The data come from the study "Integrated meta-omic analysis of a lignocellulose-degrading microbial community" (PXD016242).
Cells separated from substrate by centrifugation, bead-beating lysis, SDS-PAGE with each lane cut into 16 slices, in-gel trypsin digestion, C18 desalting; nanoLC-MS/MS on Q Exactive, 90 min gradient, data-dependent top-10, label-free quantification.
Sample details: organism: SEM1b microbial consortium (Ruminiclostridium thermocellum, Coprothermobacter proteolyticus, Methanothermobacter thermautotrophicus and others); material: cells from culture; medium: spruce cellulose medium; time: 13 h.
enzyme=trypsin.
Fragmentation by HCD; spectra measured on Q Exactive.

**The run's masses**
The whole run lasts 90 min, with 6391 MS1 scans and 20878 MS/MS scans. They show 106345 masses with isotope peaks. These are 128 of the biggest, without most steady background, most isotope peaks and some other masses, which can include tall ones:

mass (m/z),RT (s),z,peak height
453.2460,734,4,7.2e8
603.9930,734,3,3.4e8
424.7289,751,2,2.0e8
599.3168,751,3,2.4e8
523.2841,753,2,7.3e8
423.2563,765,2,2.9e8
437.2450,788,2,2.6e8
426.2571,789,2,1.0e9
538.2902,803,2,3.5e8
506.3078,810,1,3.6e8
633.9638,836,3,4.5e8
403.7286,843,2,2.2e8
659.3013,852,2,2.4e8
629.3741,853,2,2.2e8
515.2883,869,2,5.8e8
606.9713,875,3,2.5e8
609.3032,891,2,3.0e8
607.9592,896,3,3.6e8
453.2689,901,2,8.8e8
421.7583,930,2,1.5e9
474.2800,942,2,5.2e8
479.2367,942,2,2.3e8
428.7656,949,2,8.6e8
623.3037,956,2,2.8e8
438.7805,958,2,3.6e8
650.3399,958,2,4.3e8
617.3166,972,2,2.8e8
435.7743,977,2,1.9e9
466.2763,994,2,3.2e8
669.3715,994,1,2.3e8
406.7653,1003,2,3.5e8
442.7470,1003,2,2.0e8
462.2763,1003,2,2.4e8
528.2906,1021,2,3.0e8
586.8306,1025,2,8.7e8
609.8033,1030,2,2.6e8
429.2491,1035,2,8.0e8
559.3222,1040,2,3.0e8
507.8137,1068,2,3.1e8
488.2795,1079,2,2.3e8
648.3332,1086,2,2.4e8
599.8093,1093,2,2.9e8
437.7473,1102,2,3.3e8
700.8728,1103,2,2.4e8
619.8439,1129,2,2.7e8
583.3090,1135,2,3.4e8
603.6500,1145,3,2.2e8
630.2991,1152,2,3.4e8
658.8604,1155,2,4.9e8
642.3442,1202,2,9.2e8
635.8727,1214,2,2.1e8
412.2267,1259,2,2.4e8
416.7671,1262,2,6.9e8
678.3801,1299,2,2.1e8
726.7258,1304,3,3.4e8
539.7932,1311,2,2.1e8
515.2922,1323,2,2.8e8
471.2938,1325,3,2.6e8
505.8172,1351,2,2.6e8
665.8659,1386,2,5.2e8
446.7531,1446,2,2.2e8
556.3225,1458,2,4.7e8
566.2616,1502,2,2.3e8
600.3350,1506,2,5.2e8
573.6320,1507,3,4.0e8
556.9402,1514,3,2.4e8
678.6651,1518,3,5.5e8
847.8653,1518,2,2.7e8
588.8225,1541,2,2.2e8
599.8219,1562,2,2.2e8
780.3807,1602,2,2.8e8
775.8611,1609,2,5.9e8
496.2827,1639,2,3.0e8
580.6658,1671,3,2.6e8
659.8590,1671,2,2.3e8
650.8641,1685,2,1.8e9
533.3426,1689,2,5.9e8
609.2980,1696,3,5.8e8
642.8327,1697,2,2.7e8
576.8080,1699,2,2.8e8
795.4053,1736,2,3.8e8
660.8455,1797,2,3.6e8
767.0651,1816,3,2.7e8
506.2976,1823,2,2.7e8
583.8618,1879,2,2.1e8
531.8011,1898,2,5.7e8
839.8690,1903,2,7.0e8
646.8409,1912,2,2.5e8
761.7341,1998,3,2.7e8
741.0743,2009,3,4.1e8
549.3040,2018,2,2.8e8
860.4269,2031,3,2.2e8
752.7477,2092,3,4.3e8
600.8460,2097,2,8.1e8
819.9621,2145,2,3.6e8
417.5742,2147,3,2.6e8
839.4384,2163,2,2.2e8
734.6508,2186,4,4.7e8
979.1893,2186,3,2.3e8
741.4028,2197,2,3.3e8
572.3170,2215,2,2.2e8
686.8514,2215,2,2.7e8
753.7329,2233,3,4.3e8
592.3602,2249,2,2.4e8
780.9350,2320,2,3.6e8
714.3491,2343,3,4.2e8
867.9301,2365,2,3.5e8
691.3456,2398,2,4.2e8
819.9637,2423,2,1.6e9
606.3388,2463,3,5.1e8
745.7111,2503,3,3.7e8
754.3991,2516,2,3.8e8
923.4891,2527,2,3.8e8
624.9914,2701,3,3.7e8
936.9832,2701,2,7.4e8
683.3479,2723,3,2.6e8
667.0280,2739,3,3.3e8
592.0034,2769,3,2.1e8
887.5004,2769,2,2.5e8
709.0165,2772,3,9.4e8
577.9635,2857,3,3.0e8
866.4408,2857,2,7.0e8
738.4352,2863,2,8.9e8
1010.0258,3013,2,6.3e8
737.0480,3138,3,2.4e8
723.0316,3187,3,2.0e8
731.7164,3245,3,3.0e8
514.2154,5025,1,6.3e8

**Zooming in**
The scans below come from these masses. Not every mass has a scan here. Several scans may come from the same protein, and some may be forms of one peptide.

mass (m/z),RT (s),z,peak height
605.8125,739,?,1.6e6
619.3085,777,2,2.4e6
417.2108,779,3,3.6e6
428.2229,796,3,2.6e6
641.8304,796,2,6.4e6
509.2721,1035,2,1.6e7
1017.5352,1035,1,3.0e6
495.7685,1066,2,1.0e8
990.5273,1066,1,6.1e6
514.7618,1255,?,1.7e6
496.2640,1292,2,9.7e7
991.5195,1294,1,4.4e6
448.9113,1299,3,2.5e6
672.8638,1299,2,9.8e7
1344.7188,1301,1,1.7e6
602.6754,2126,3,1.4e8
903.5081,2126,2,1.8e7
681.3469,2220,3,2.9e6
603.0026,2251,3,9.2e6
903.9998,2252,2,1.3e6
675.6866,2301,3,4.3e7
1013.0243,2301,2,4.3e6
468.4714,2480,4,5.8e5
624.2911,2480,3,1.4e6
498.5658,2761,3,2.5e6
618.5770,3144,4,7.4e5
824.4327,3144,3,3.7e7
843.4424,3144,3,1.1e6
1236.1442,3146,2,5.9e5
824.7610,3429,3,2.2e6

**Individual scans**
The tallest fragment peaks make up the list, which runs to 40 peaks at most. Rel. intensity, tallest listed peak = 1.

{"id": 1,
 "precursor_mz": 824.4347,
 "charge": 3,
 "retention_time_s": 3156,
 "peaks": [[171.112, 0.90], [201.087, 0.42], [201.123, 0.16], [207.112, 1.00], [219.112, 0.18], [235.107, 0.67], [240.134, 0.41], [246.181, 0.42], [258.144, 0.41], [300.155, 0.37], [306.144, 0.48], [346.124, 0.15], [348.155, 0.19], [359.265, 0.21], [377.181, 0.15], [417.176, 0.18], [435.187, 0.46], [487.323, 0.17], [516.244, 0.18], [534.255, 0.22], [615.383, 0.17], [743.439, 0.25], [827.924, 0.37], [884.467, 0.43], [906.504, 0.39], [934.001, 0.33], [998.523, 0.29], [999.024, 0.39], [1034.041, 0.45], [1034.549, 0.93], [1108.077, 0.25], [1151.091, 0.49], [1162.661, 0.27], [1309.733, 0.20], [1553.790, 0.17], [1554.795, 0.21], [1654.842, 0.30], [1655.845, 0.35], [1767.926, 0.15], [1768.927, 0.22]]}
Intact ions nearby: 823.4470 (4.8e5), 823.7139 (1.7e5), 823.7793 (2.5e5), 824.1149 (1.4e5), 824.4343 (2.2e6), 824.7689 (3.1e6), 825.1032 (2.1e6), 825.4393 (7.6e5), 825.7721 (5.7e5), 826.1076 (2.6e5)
Peptide matches:
- AVSFAEVLTDEFKQYQQQIVK [99%]
Source protein: Serine hydroxymethyltransferase (glyA, A3DEB1, Acetivibrio thermocellus)
Ion assignments:
171.112	b2
201.087	int AE
207.112	int SF-CO
219.112	int FA
235.107	int SF
240.134	b3-H2O
246.181	y2
258.144	b3
300.155	int AEV
306.144	int SFA
346.124	int TDE
348.155	int FAE
359.265	y3
435.187	int SFAE
487.323	y4
615.383	y5
743.439	y6
827.924	y13++
884.467	y14++
906.504	y7
934.001	y15++
998.523	y16++
999.024	y16++ M+1
1034.041	y17++
1034.549	y17++ M+1
1151.091	y19++
1162.661	y9
1309.733	y10
1553.790	y12
1554.795	y12 M+1
1654.842	y13
1655.845	y13 M+1
1767.926	y14
1768.927	y14 M+1

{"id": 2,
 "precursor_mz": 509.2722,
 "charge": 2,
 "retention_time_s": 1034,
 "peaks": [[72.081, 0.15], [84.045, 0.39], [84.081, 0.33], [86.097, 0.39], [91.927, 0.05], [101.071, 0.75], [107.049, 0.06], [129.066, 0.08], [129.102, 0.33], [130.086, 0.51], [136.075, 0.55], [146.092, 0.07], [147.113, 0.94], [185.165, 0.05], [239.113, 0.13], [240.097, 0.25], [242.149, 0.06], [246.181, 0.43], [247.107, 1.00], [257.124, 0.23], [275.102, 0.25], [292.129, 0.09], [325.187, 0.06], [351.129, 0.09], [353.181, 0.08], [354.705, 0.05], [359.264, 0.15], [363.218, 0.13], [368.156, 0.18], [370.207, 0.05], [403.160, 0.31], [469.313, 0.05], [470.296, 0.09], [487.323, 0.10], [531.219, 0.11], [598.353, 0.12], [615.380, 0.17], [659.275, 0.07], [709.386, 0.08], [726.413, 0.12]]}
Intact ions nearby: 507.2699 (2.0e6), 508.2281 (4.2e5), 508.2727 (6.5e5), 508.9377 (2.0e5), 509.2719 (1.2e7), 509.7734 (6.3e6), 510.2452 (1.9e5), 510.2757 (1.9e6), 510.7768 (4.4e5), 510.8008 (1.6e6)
Compared with scan 1, the neutral mass is about 1453.75 Da lighter. Shared peaks include scan 1's y2, y3, y4 and y5.
Peptide matches:
- (-17.03)-QYQQQIVK [99%]
Source protein: Serine hydroxymethyltransferase (glyA, A3DEB1, Acetivibrio thermocellus)
Ion assignments:
72.081	imm(V)
84.045	a1
84.081	imm(K-NH3)
86.097	imm(L/I)
101.071	imm(Q)
129.102	y1-H2O
130.086	y1-NH3
136.075	imm(Y)
147.113	y1
242.149	int QI
246.181	y2
247.107	a2
257.124	int QQ
275.102	b2
292.129	int YQ
359.264	y3
370.207	int QQI
403.160	b3
469.313	y4-H2O
470.296	y4-NH3
487.323	y4
531.219	b4
598.353	y5-NH3
615.380	y5
659.275	b5
726.413	y6-NH3

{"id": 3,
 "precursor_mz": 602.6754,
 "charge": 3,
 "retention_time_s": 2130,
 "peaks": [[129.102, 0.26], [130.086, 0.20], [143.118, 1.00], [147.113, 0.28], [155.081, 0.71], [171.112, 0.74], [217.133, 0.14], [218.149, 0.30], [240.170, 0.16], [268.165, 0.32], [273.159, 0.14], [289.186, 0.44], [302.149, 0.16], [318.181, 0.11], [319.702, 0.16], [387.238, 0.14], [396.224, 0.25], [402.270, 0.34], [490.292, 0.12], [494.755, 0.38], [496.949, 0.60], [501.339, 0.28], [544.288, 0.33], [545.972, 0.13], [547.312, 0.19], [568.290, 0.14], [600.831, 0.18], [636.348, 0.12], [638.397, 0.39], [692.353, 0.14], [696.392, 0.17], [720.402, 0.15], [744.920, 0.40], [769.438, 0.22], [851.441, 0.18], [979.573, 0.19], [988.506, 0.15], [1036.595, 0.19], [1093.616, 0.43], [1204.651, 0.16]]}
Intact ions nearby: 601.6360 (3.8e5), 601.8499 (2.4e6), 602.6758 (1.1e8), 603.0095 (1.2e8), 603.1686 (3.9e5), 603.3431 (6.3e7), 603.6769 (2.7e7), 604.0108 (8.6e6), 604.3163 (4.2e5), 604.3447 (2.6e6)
Peptide matches:
- AVFPGIQGGPLMHVIAAK [99%]
Source protein: Serine hydroxymethyltransferase (glyA, A3DEB1, Acetivibrio thermocellus)
Ion assignments:
129.102	y1-H2O
130.086	y1-NH3
143.118	a2
147.113	y1
155.081	int PG
171.112	b2
218.149	y2
268.165	int PGI
289.186	y3
302.149	int FPG
318.181	b3
319.702	y6++
396.224	int PGIQ
402.270	y4
490.292	y9++
496.949	y15+++
501.339	y5
545.972	y16+++
547.312	y11++
638.397	y6
696.392	y14++
744.920	y15++
769.438	y7
979.573	y9
1036.595	y10
1093.616	y11
1204.651	y12-NH3

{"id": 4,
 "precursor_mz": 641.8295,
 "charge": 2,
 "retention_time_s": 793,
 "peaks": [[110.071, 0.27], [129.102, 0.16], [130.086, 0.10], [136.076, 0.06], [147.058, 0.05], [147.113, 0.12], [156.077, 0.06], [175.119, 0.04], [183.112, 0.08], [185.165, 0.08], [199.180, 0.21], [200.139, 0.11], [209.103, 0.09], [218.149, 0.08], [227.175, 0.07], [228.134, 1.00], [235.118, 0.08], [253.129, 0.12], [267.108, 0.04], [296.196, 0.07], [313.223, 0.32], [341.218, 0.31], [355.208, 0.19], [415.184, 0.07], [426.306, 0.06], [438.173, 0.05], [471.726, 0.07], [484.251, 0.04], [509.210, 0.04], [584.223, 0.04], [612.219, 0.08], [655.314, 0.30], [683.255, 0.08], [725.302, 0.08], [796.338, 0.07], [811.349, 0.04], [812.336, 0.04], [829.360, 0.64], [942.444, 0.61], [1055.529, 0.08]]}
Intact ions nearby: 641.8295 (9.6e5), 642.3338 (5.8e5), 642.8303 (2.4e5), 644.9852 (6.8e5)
Peptide matches:
- GGLILC(+71.04)GNEHAK [90%]
Source protein: Serine hydroxymethyltransferase (glyA, A3DEB1, Acetivibrio thermocellus)
Ion assignments:
110.071	imm(H)
129.102	y1-H2O
130.086	y1-NH3
147.113	y1
199.180	int LI-CO
200.139	a3
209.103	int HA
218.149	y2
227.175	int LI
228.134	b3
267.108	int EH
313.223	a4
341.218	b4
355.208	y3
415.184	y7++
438.173	int GNEH
471.726	y8++
484.251	y4
655.314	y6
811.349	y7-H2O
812.336	y7-NH3
829.360	y7
942.444	y8
1055.529	y9

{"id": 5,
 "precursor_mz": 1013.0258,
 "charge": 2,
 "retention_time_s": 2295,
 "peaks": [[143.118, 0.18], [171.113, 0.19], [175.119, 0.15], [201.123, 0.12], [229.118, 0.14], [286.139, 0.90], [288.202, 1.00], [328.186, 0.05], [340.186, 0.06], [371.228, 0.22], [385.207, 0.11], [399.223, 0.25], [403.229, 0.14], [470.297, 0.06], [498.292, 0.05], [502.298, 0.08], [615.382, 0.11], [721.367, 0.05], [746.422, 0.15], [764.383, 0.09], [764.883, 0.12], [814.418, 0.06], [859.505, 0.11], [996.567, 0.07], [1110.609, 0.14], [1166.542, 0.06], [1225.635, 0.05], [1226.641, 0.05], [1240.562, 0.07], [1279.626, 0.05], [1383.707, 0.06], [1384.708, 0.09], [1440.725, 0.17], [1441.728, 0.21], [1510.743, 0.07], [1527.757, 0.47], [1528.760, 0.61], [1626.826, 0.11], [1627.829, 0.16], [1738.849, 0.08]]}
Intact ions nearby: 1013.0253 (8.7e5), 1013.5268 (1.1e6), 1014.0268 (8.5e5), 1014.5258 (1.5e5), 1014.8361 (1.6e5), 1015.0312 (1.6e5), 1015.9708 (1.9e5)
Peptide matches:
- GIDLVSGGTDNHLMLVDLR [99%]
Source protein: Serine hydroxymethyltransferase (glyA, A3DEB1, Acetivibrio thermocellus)
Ion assignments:
143.118	a2
171.113	b2
175.119	y1
201.123	int ID-CO
229.118	int ID
286.139	b3
288.202	y2
328.186	int DLV
371.228	a4
399.223	b4
403.229	y3
470.297	a5
498.292	b5
502.298	y4
615.382	y5
746.422	y6
764.383	y14++
764.883	y14++ M+1
859.505	y7
996.567	y8
1110.609	y9
1166.542	b12
1225.635	y10
1226.641	y10 M+1
1279.626	b13
1383.707	y12
1384.708	y12 M+1
1440.725	y13
1441.728	y13 M+1
1510.743	y14-NH3
1527.757	y14
1528.760	y14 M+1
1626.826	y15
1627.829	y15 M+1

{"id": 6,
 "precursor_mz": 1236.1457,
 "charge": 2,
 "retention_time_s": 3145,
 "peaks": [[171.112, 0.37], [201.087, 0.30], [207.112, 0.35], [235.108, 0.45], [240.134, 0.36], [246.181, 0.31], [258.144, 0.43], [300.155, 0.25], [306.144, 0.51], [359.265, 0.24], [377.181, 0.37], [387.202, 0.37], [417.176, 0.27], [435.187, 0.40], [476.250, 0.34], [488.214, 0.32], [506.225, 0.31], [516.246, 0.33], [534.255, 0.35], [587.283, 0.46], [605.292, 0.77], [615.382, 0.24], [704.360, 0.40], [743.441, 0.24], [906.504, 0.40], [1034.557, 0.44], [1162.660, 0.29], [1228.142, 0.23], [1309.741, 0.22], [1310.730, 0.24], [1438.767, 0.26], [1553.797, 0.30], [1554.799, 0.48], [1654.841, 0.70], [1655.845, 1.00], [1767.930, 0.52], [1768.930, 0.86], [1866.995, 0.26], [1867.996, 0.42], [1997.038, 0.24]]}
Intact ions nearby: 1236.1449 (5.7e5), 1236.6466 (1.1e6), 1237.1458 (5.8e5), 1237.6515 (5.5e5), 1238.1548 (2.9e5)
The same neutral mass as scan 1, in a different charge state and at about the same time. The peaks in common include that scan's y3, y5, y6, y7, y9, y12, y13 and y14.
Peptide matches:
- AVSFAEVLTDEFKQYQQQIVK [99%]
Source protein: Serine hydroxymethyltransferase (glyA, A3DEB1, Acetivibrio thermocellus)
Ion assignments:
171.112	b2
201.087	int AE
207.112	int SF-CO
235.108	int SF
240.134	b3-H2O
246.181	y2
258.144	b3
300.155	int AEV
306.144	int SFA
359.265	y3
387.202	b4-H2O
435.187	int SFAE
476.250	b5
587.283	b6-H2O
605.292	b6
615.382	y5
704.360	b7
743.441	y6
906.504	y7
1034.557	y8
1162.660	y9
1438.767	y11
1553.797	y12
1554.799	y12 M+1
1654.841	y13
1655.845	y13 M+1
1767.930	y14
1768.930	y14 M+1
1866.995	y15
1867.996	y15 M+1

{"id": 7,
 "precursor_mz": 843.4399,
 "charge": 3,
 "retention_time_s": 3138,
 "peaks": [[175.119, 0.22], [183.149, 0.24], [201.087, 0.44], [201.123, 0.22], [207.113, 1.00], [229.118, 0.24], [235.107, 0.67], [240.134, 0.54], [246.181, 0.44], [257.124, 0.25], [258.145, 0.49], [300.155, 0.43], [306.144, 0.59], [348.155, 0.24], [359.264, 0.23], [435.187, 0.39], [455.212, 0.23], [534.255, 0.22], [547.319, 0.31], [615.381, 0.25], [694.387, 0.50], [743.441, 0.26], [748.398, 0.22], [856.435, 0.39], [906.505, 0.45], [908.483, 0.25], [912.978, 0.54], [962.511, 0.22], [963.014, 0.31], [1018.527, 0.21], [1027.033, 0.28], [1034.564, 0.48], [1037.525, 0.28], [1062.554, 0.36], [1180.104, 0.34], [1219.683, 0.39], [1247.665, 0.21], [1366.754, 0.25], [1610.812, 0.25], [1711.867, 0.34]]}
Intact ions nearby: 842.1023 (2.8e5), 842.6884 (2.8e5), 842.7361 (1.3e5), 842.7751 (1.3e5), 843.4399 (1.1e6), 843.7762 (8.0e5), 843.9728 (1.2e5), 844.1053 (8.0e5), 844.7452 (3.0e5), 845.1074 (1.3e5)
Relative to scan 1, the neutral mass is about 57.02 Da heavier. Shared peaks include scan 1's b3, y2, y3, y5, y6 and y7. Moved by the same mass, divided by the ion's charge: that scan's y9 to 1219.683, y10 to 1366.754, y12 to 1610.812, y13 to 1711.867, y13++ to 856.435.
Peptide matches:
- AVSFAEVLTDEFK(+57.02)QYQQQIVK [90%]
Source protein: Serine hydroxymethyltransferase (glyA, A3DEB1, Acetivibrio thermocellus)
Ion assignments:
201.087	int AE
201.123	int EV-CO
207.113	int SF-CO
229.118	int EV
235.107	int SF
240.134	b3-H2O
246.181	y2
257.124	int QQ
258.145	b3
300.155	int AEV
306.144	int SFA
348.155	int FAE
359.264	y3
435.187	int SFAE
615.381	y5
743.441	y6
748.398	y11++
856.435	y13++
906.505	y7
912.978	y14++
962.511	y15++
963.014	y15++ M+1
1018.527	y16-NH3++
1027.033	y16++
1034.564	y8
1062.554	y17++
1219.683	y9
1366.754	y10
1610.812	y12
1711.867	y13

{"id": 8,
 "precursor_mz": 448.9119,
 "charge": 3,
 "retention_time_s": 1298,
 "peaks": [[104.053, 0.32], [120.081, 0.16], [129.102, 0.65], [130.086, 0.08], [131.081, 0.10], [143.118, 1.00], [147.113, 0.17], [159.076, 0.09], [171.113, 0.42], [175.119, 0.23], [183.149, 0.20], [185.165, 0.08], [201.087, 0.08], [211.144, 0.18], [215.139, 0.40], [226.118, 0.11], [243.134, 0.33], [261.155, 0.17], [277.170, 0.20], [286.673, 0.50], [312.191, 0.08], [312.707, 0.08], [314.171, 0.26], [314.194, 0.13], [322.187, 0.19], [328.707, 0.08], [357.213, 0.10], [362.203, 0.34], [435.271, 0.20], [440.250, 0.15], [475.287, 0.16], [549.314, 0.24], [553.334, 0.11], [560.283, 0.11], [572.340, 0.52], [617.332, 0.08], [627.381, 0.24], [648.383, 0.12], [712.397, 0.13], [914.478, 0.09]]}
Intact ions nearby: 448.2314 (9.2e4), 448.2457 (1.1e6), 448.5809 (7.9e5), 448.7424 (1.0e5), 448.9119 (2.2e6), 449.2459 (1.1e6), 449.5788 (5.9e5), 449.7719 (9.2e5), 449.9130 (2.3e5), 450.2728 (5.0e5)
Peptide matches:
- AVIEAMGTPLTNK [99%]
Source protein: Serine hydroxymethyltransferase (glyA, A3DEB1, Acetivibrio thermocellus)
Ion assignments:
104.053	imm(M)
129.102	y1-H2O
130.086	y1-NH3
131.081	y2++
143.118	a2
147.113	y1
159.076	int GT
171.113	b2
183.149	int PL-CO
201.087	int EA
211.144	int PL
215.139	int LT
243.134	int IE
261.155	y2
286.673	y5++
312.191	int TPL
314.171	int IEA
362.203	y3
475.287	y4
572.340	y5
712.397	y7-H2O
914.478	y9-H2O

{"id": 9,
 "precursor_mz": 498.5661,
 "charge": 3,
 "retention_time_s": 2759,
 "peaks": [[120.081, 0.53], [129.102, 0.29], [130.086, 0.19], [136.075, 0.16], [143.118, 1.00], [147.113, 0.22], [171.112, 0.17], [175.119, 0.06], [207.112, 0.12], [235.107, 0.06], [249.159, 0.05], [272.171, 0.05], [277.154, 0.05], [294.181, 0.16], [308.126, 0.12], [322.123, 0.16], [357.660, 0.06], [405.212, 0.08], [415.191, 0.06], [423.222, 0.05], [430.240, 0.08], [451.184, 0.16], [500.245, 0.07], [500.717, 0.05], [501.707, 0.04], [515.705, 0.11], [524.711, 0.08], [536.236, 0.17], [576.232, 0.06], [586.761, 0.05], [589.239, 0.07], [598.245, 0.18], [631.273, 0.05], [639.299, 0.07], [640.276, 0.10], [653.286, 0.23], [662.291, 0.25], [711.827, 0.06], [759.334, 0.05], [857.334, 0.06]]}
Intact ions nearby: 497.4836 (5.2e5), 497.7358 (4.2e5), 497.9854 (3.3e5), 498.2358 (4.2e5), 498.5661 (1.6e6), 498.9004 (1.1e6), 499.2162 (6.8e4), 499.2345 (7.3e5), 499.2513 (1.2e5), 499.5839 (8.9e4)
Peptide matches:
- AVSFAEVLTDEFK with a calcium ion in place of two protons (+37.947 Da); the site is not settled [90%]
Source protein: Serine hydroxymethyltransferase (glyA, A3DEB1, Acetivibrio thermocellus)
Ion assignments:
120.081	imm(F)
129.102	y1-H2O
130.086	y1-NH3
143.118	a2
147.113	y1
171.112	b2
207.112	int SF-CO
235.107	int SF
277.154	y2-NH3
294.181	y2
405.212	b4
423.222	y3
451.184	int AE(+37.95)VL
500.717	y8-H2O++
536.236	y9-H2O++
639.299	y5
653.286	y11-H2O++
662.291	y11++
711.827	y12++

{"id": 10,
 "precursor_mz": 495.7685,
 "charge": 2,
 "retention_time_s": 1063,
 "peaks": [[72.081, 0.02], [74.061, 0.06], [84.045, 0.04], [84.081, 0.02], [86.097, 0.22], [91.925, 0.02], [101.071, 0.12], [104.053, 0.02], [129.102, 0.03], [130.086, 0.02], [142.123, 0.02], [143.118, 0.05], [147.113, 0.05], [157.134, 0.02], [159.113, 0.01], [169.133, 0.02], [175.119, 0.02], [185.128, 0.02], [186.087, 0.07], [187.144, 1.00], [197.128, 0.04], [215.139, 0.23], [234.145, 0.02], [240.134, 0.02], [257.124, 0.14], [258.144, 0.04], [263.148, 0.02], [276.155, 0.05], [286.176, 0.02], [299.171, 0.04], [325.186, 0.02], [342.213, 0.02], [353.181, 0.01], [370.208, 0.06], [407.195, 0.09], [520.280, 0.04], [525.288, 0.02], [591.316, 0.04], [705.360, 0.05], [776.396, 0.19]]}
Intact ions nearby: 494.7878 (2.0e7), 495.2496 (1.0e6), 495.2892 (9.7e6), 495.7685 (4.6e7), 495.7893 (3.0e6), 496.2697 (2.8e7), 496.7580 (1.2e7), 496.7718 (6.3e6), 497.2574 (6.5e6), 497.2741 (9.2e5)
Peptide matches:
- TLANALMEK [99%]
Source protein: Serine hydroxymethyltransferase (glyA, A3DEB1, Acetivibrio thermocellus)
Ion assignments:
74.061	a1
84.045	imm(E-H2O)
84.081	imm(K-NH3)
86.097	imm(L/I)
104.053	imm(M)
129.102	y1-H2O
130.086	y1-NH3
147.113	y1
157.134	int LA-CO
185.128	int LA
186.087	int AN
187.144	a2
197.128	b2-H2O
215.139	b2
257.124	int ANA
258.144	y2-H2O
276.155	y2
286.176	b3
299.171	int LAN
353.181	y6++
370.208	int LANA
407.195	y3
520.280	y4
591.316	y5
705.360	y6
776.396	y7

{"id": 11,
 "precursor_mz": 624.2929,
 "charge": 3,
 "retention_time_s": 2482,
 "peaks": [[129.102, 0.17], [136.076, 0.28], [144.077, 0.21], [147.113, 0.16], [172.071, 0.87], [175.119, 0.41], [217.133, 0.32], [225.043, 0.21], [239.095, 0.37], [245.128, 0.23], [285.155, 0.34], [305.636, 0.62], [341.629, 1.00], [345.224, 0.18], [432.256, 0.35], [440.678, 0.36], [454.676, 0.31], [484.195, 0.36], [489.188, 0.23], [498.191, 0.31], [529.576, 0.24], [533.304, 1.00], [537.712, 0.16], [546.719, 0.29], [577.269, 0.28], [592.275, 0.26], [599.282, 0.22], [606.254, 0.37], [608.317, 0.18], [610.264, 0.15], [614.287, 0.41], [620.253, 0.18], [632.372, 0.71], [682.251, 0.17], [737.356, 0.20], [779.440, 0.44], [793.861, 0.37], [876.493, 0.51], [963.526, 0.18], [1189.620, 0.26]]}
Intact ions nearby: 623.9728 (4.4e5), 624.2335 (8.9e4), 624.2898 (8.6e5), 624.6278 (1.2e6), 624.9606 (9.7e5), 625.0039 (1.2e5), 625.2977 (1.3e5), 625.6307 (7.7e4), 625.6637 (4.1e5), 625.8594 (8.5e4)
Peptide matches:
- NGIPFDPESPFVTSGIR with a calcium ion in place of two protons (+37.947 Da); the site is not settled [90%]
Source protein: Serine hydroxymethyltransferase (glyA, A3DEB1, Acetivibrio thermocellus)
Ion assignments:
144.077	a2
172.071	b2
175.119	y1
217.133	int PF-CO
245.128	int PF
285.155	b3
345.224	y3
432.256	y4
529.576	y14+++
533.304	y5
632.372	y6
682.251	b6
779.440	y7
793.861	y14++
876.493	y8
963.526	y9
1189.620	y11

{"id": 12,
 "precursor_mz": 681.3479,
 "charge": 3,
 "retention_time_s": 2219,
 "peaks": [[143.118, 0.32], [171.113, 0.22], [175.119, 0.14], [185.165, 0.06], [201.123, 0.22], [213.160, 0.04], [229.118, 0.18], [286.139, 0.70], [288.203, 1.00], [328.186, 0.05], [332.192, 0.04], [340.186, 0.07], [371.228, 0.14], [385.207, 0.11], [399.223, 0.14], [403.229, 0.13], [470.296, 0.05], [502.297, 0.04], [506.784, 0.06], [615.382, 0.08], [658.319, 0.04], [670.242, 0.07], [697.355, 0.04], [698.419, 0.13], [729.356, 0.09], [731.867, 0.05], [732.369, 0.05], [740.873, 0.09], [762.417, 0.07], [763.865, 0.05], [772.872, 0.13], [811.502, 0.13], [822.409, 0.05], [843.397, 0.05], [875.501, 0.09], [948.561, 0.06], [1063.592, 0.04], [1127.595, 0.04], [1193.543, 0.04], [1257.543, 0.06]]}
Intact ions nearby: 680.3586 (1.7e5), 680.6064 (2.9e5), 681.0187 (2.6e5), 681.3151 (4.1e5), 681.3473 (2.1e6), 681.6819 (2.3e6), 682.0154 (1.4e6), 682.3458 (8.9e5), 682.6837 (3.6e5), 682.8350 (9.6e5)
Relative to scan 5, this peptide measures about 16.98 Da heavier. Shared peaks include scan 5's b2, b3, b4, y1, y2, y3, y4 and y5. Moved by the same mass, divided by the ion's charge: scan 5's y9 to 1127.595, y14++ to 772.872.
Peptide matches:
- GIDLVSGGTDN(+0.98)HLM(+15.99)LVDLR [98%]
Source protein: Serine hydroxymethyltransferase (glyA, A3DEB1, Acetivibrio thermocellus)
Ion assignments:
143.118	a2
171.113	b2
175.119	y1
185.165	int LV-CO
201.123	int ID-CO
213.160	int LV
229.118	int ID
286.139	b3
288.203	y2
328.186	int DLV
371.228	a4
399.223	b4
403.229	y3
502.297	y4
506.784	y8++
615.382	y5
697.355	y13-CH4SO++
698.419	y6-CH4SO
729.356	y13++
740.873	y14-CH4SO++
762.417	y6
763.865	y14-H2O++
772.872	y14++
811.502	y7-CH4SO
822.409	y15++
875.501	y7
948.561	y8-CH4SO
1063.592	y9-CH4SO
1127.595	y9

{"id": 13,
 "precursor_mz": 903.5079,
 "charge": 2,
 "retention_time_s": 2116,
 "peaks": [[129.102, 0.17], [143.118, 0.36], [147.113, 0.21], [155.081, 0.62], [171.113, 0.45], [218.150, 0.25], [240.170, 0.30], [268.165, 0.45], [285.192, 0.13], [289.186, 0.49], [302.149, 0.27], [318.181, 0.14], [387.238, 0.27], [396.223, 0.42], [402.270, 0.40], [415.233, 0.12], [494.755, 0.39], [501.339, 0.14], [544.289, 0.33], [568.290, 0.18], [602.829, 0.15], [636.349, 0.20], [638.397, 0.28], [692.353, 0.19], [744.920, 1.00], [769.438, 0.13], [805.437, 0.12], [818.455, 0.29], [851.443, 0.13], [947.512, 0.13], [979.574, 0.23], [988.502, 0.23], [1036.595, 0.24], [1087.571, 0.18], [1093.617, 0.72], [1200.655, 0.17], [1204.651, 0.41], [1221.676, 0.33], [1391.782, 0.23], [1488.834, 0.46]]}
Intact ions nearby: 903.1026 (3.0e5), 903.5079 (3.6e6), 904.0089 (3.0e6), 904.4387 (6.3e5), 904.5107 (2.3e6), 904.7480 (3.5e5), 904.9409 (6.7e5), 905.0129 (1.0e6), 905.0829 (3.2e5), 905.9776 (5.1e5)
The same neutral mass as scan 3, in a different charge state and at about the same time. The peaks in common include that scan's y4, y5, y6, y7, y9, y10, y11 and y15++.
Peptide matches:
- AVFPGIQGGPLMHVIAAK [99%]
Source protein: Serine hydroxymethyltransferase (glyA, A3DEB1, Acetivibrio thermocellus)
Ion assignments:
129.102	y1-H2O
143.118	a2
147.113	y1
155.081	int PG
171.113	b2
218.150	y2
268.165	int PGI
289.186	y3
302.149	int FPG
318.181	b3
387.238	a4
396.223	int PGIQ
402.270	y4
415.233	b4
501.339	y5
602.829	y12-NH3++
638.397	y6
744.920	y15++
769.438	y7
818.455	y16++
979.574	y9
1036.595	y10
1093.617	y11
1204.651	y12-NH3
1221.676	y12
1391.782	y14
1488.834	y15

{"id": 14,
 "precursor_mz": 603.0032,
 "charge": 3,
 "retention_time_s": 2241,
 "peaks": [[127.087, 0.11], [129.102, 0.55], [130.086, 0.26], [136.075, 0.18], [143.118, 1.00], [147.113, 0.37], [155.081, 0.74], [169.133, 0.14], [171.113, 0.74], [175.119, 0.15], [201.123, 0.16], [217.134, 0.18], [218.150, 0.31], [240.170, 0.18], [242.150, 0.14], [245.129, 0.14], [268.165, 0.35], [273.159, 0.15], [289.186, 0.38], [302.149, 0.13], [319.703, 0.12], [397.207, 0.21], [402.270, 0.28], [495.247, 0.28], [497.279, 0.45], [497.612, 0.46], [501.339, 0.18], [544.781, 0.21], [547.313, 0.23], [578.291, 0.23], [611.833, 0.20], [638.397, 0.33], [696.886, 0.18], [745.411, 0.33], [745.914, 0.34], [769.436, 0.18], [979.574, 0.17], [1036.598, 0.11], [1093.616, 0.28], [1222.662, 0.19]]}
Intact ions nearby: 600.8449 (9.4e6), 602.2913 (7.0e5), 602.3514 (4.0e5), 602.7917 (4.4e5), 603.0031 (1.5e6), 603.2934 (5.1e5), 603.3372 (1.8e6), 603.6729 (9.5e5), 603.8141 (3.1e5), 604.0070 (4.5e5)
Against scan 3, the neutral mass is about 0.98 Da heavier. Shared peaks include that scan's y5, y6, y6++, y7, y9, y10, y11 and y11++. Shifted by that mass, divided by the ion's charge: scan 3's y14++ to 696.886, y15++ to 745.411, y15+++ to 497.279.
Peptide matches:
- AVFPGIQ(+0.98)GGPLMHVIAAK [99%]
Source protein: Serine hydroxymethyltransferase (glyA, A3DEB1, Acetivibrio thermocellus)
Ion assignments:
127.087	int PG-CO
129.102	y1-H2O
130.086	y1-NH3
143.118	a2
147.113	y1
155.081	int PG
171.113	b2
201.123	y2-NH3
217.134	int FP-CO
218.150	y2
245.129	int FP
268.165	int PGI
289.186	y3
302.149	int FPG
319.703	y6++
397.207	int PGIQ(+0.98)
402.270	y4
497.279	y15+++
497.612	y15+++ M+1
501.339	y5
547.313	y11++
611.833	y12++
638.397	y6
696.886	y14++
745.411	y15++
745.914	y15++ M+1
769.436	y7
979.574	y9
1036.598	y10
1093.616	y11
1222.662	y12

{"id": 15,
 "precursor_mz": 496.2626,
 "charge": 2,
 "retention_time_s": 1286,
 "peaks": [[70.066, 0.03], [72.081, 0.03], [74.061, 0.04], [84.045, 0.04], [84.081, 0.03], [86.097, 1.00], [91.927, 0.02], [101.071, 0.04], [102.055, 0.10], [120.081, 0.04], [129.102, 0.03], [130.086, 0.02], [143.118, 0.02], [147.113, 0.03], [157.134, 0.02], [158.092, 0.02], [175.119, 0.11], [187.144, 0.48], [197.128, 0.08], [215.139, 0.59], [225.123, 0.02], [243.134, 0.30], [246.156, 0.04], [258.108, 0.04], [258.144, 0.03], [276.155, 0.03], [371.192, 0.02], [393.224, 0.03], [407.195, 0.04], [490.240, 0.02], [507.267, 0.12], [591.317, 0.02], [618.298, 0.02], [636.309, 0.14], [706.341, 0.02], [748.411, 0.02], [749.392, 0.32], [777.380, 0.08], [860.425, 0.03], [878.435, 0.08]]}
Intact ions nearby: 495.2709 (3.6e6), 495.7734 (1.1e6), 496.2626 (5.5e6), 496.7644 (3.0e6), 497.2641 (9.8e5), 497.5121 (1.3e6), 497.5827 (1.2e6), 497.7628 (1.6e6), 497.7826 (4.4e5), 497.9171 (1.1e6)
Compared with scan 10, this peptide measures about 0.99 Da heavier. The peaks in common include scan 10's b2, y1, y2, y3 and y5. Shifted by that mass: scan 10's y6 to 706.341, y7 to 777.380.
Peptide matches:
- TLAN(+0.98)ALMEK [98%]
Source protein: Serine hydroxymethyltransferase (glyA, A3DEB1, Acetivibrio thermocellus)
Ion assignments:
74.061	a1
84.045	imm(E-H2O)
84.081	imm(K-NH3)
86.097	imm(L/I)
102.055	imm(E)
129.102	y1-H2O
130.086	y1-NH3
147.113	y1
187.144	a2
197.128	b2-H2O
215.139	b2
258.108	int AN(+0.98)A
258.144	y2-H2O
276.155	y2
371.192	int LAN(+0.98)A
407.195	y3
591.317	y5
706.341	y6
777.380	y7

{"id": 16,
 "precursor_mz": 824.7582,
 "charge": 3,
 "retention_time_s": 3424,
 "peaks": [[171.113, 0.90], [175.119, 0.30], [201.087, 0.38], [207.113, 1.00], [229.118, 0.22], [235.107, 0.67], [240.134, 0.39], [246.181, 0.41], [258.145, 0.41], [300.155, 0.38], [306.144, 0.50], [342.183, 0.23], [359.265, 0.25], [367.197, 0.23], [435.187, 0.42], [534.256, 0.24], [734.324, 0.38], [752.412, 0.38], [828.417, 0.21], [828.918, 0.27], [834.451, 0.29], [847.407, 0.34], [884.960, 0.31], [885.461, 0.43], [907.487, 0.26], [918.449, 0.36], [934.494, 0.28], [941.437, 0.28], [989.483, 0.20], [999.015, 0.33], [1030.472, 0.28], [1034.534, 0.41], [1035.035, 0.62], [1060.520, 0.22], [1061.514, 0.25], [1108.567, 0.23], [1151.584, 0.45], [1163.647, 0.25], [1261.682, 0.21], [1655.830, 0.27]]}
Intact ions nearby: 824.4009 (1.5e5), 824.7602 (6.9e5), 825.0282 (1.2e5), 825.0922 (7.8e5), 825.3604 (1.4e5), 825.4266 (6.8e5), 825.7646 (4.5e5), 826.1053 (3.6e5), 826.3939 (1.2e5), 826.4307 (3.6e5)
Peptide matches:
- AVSFAEVLTDEFKQYQQ(+0.98)QIVK [35%]
- AVSFAEVLTDEFKQYQ(+0.98)QQIVK [30%]
- AVSFAEVLTDEFKQYQQQ(+0.98)IVK [30%]
Too few site-determining ions to place the modification firmly.
Source protein: Serine hydroxymethyltransferase (glyA, A3DEB1, Acetivibrio thermocellus)
Ion assignments (best match):
171.113	b2
240.134	b3-H2O
246.181	y2
258.145	b3
300.155	int AEV
306.144	int SFA
359.265	y3
435.187	int SFAE
828.417	y13++
828.918	y13++ M+1
884.960	y14++
885.461	y14++ M+1
907.487	y7
934.494	y15++
999.015	y16++
1034.534	y17++
1035.035	y17++ M+1
1151.584	y19++
1163.647	y9
1655.830	y13

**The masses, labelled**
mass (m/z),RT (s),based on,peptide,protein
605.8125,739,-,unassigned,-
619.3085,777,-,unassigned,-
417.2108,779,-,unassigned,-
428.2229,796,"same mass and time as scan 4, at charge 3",GGLILC(+71.04)GNEHAK,glyA
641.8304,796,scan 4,GGLILC(+71.04)GNEHAK,glyA
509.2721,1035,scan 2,(-17.03)-QYQQQIVK,glyA
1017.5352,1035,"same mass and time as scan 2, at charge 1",(-17.03)-QYQQQIVK,glyA
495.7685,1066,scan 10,TLANALMEK,glyA
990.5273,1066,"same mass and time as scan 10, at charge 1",TLANALMEK,glyA
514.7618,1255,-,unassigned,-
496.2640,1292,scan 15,TLAN(+0.98)ALMEK,glyA
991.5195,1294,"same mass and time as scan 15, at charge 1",TLAN(+0.98)ALMEK,glyA
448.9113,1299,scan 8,AVIEAMGTPLTNK,glyA
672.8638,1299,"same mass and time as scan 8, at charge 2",AVIEAMGTPLTNK,glyA
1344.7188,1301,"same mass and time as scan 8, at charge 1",AVIEAMGTPLTNK,glyA
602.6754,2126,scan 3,AVFPGIQGGPLMHVIAAK,glyA
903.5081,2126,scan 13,AVFPGIQGGPLMHVIAAK,glyA
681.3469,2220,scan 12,GIDLVSGGTDN(+0.98)HLM(+15.99)LVDLR,glyA
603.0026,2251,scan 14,AVFPGIQ(+0.98)GGPLMHVIAAK,glyA
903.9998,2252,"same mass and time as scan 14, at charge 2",AVFPGIQ(+0.98)GGPLMHVIAAK,glyA
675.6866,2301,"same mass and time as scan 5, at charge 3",GIDLVSGGTDNHLMLVDLR,glyA
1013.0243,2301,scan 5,GIDLVSGGTDNHLMLVDLR,glyA
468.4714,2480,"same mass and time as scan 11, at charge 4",NGIPFDPESPFVTSGIR + a calcium ion in place of two protons (+37.947 Da) (site open),glyA
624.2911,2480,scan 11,NGIPFDPESPFVTSGIR with a calcium ion in place of two protons (+37.947 Da) (unlocalised),glyA
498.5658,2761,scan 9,AVSFAEVLTDEFK with a calcium ion in place of two protons (+37.947 Da); the site is not settled,glyA
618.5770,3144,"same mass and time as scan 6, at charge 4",AVSFAEVLTDEFKQYQQQIVK,glyA
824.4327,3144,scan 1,AVSFAEVLTDEFKQYQQQIVK,glyA
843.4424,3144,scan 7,AVSFAEVLTDEFK(+57.02)QYQQQIVK,glyA
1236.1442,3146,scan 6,AVSFAEVLTDEFKQYQQQIVK,glyA
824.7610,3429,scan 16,AVSFAEVLTDEFKQYQQ(+0.98)QIVK (site uncertain),glyA

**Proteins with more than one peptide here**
- Scans 1, 2, 3, 4, 5, 6, 7, 8, 9, 10, 11, 12, 13, 14, 15 and 16: 9 peptides of Serine hydroxymethyltransferase (glyA, A3DEB1, Acetivibrio thermocellus). These scans cover residues 41-53, 236-247, 252-290, 294-321 and 344-360 of its 412 residues.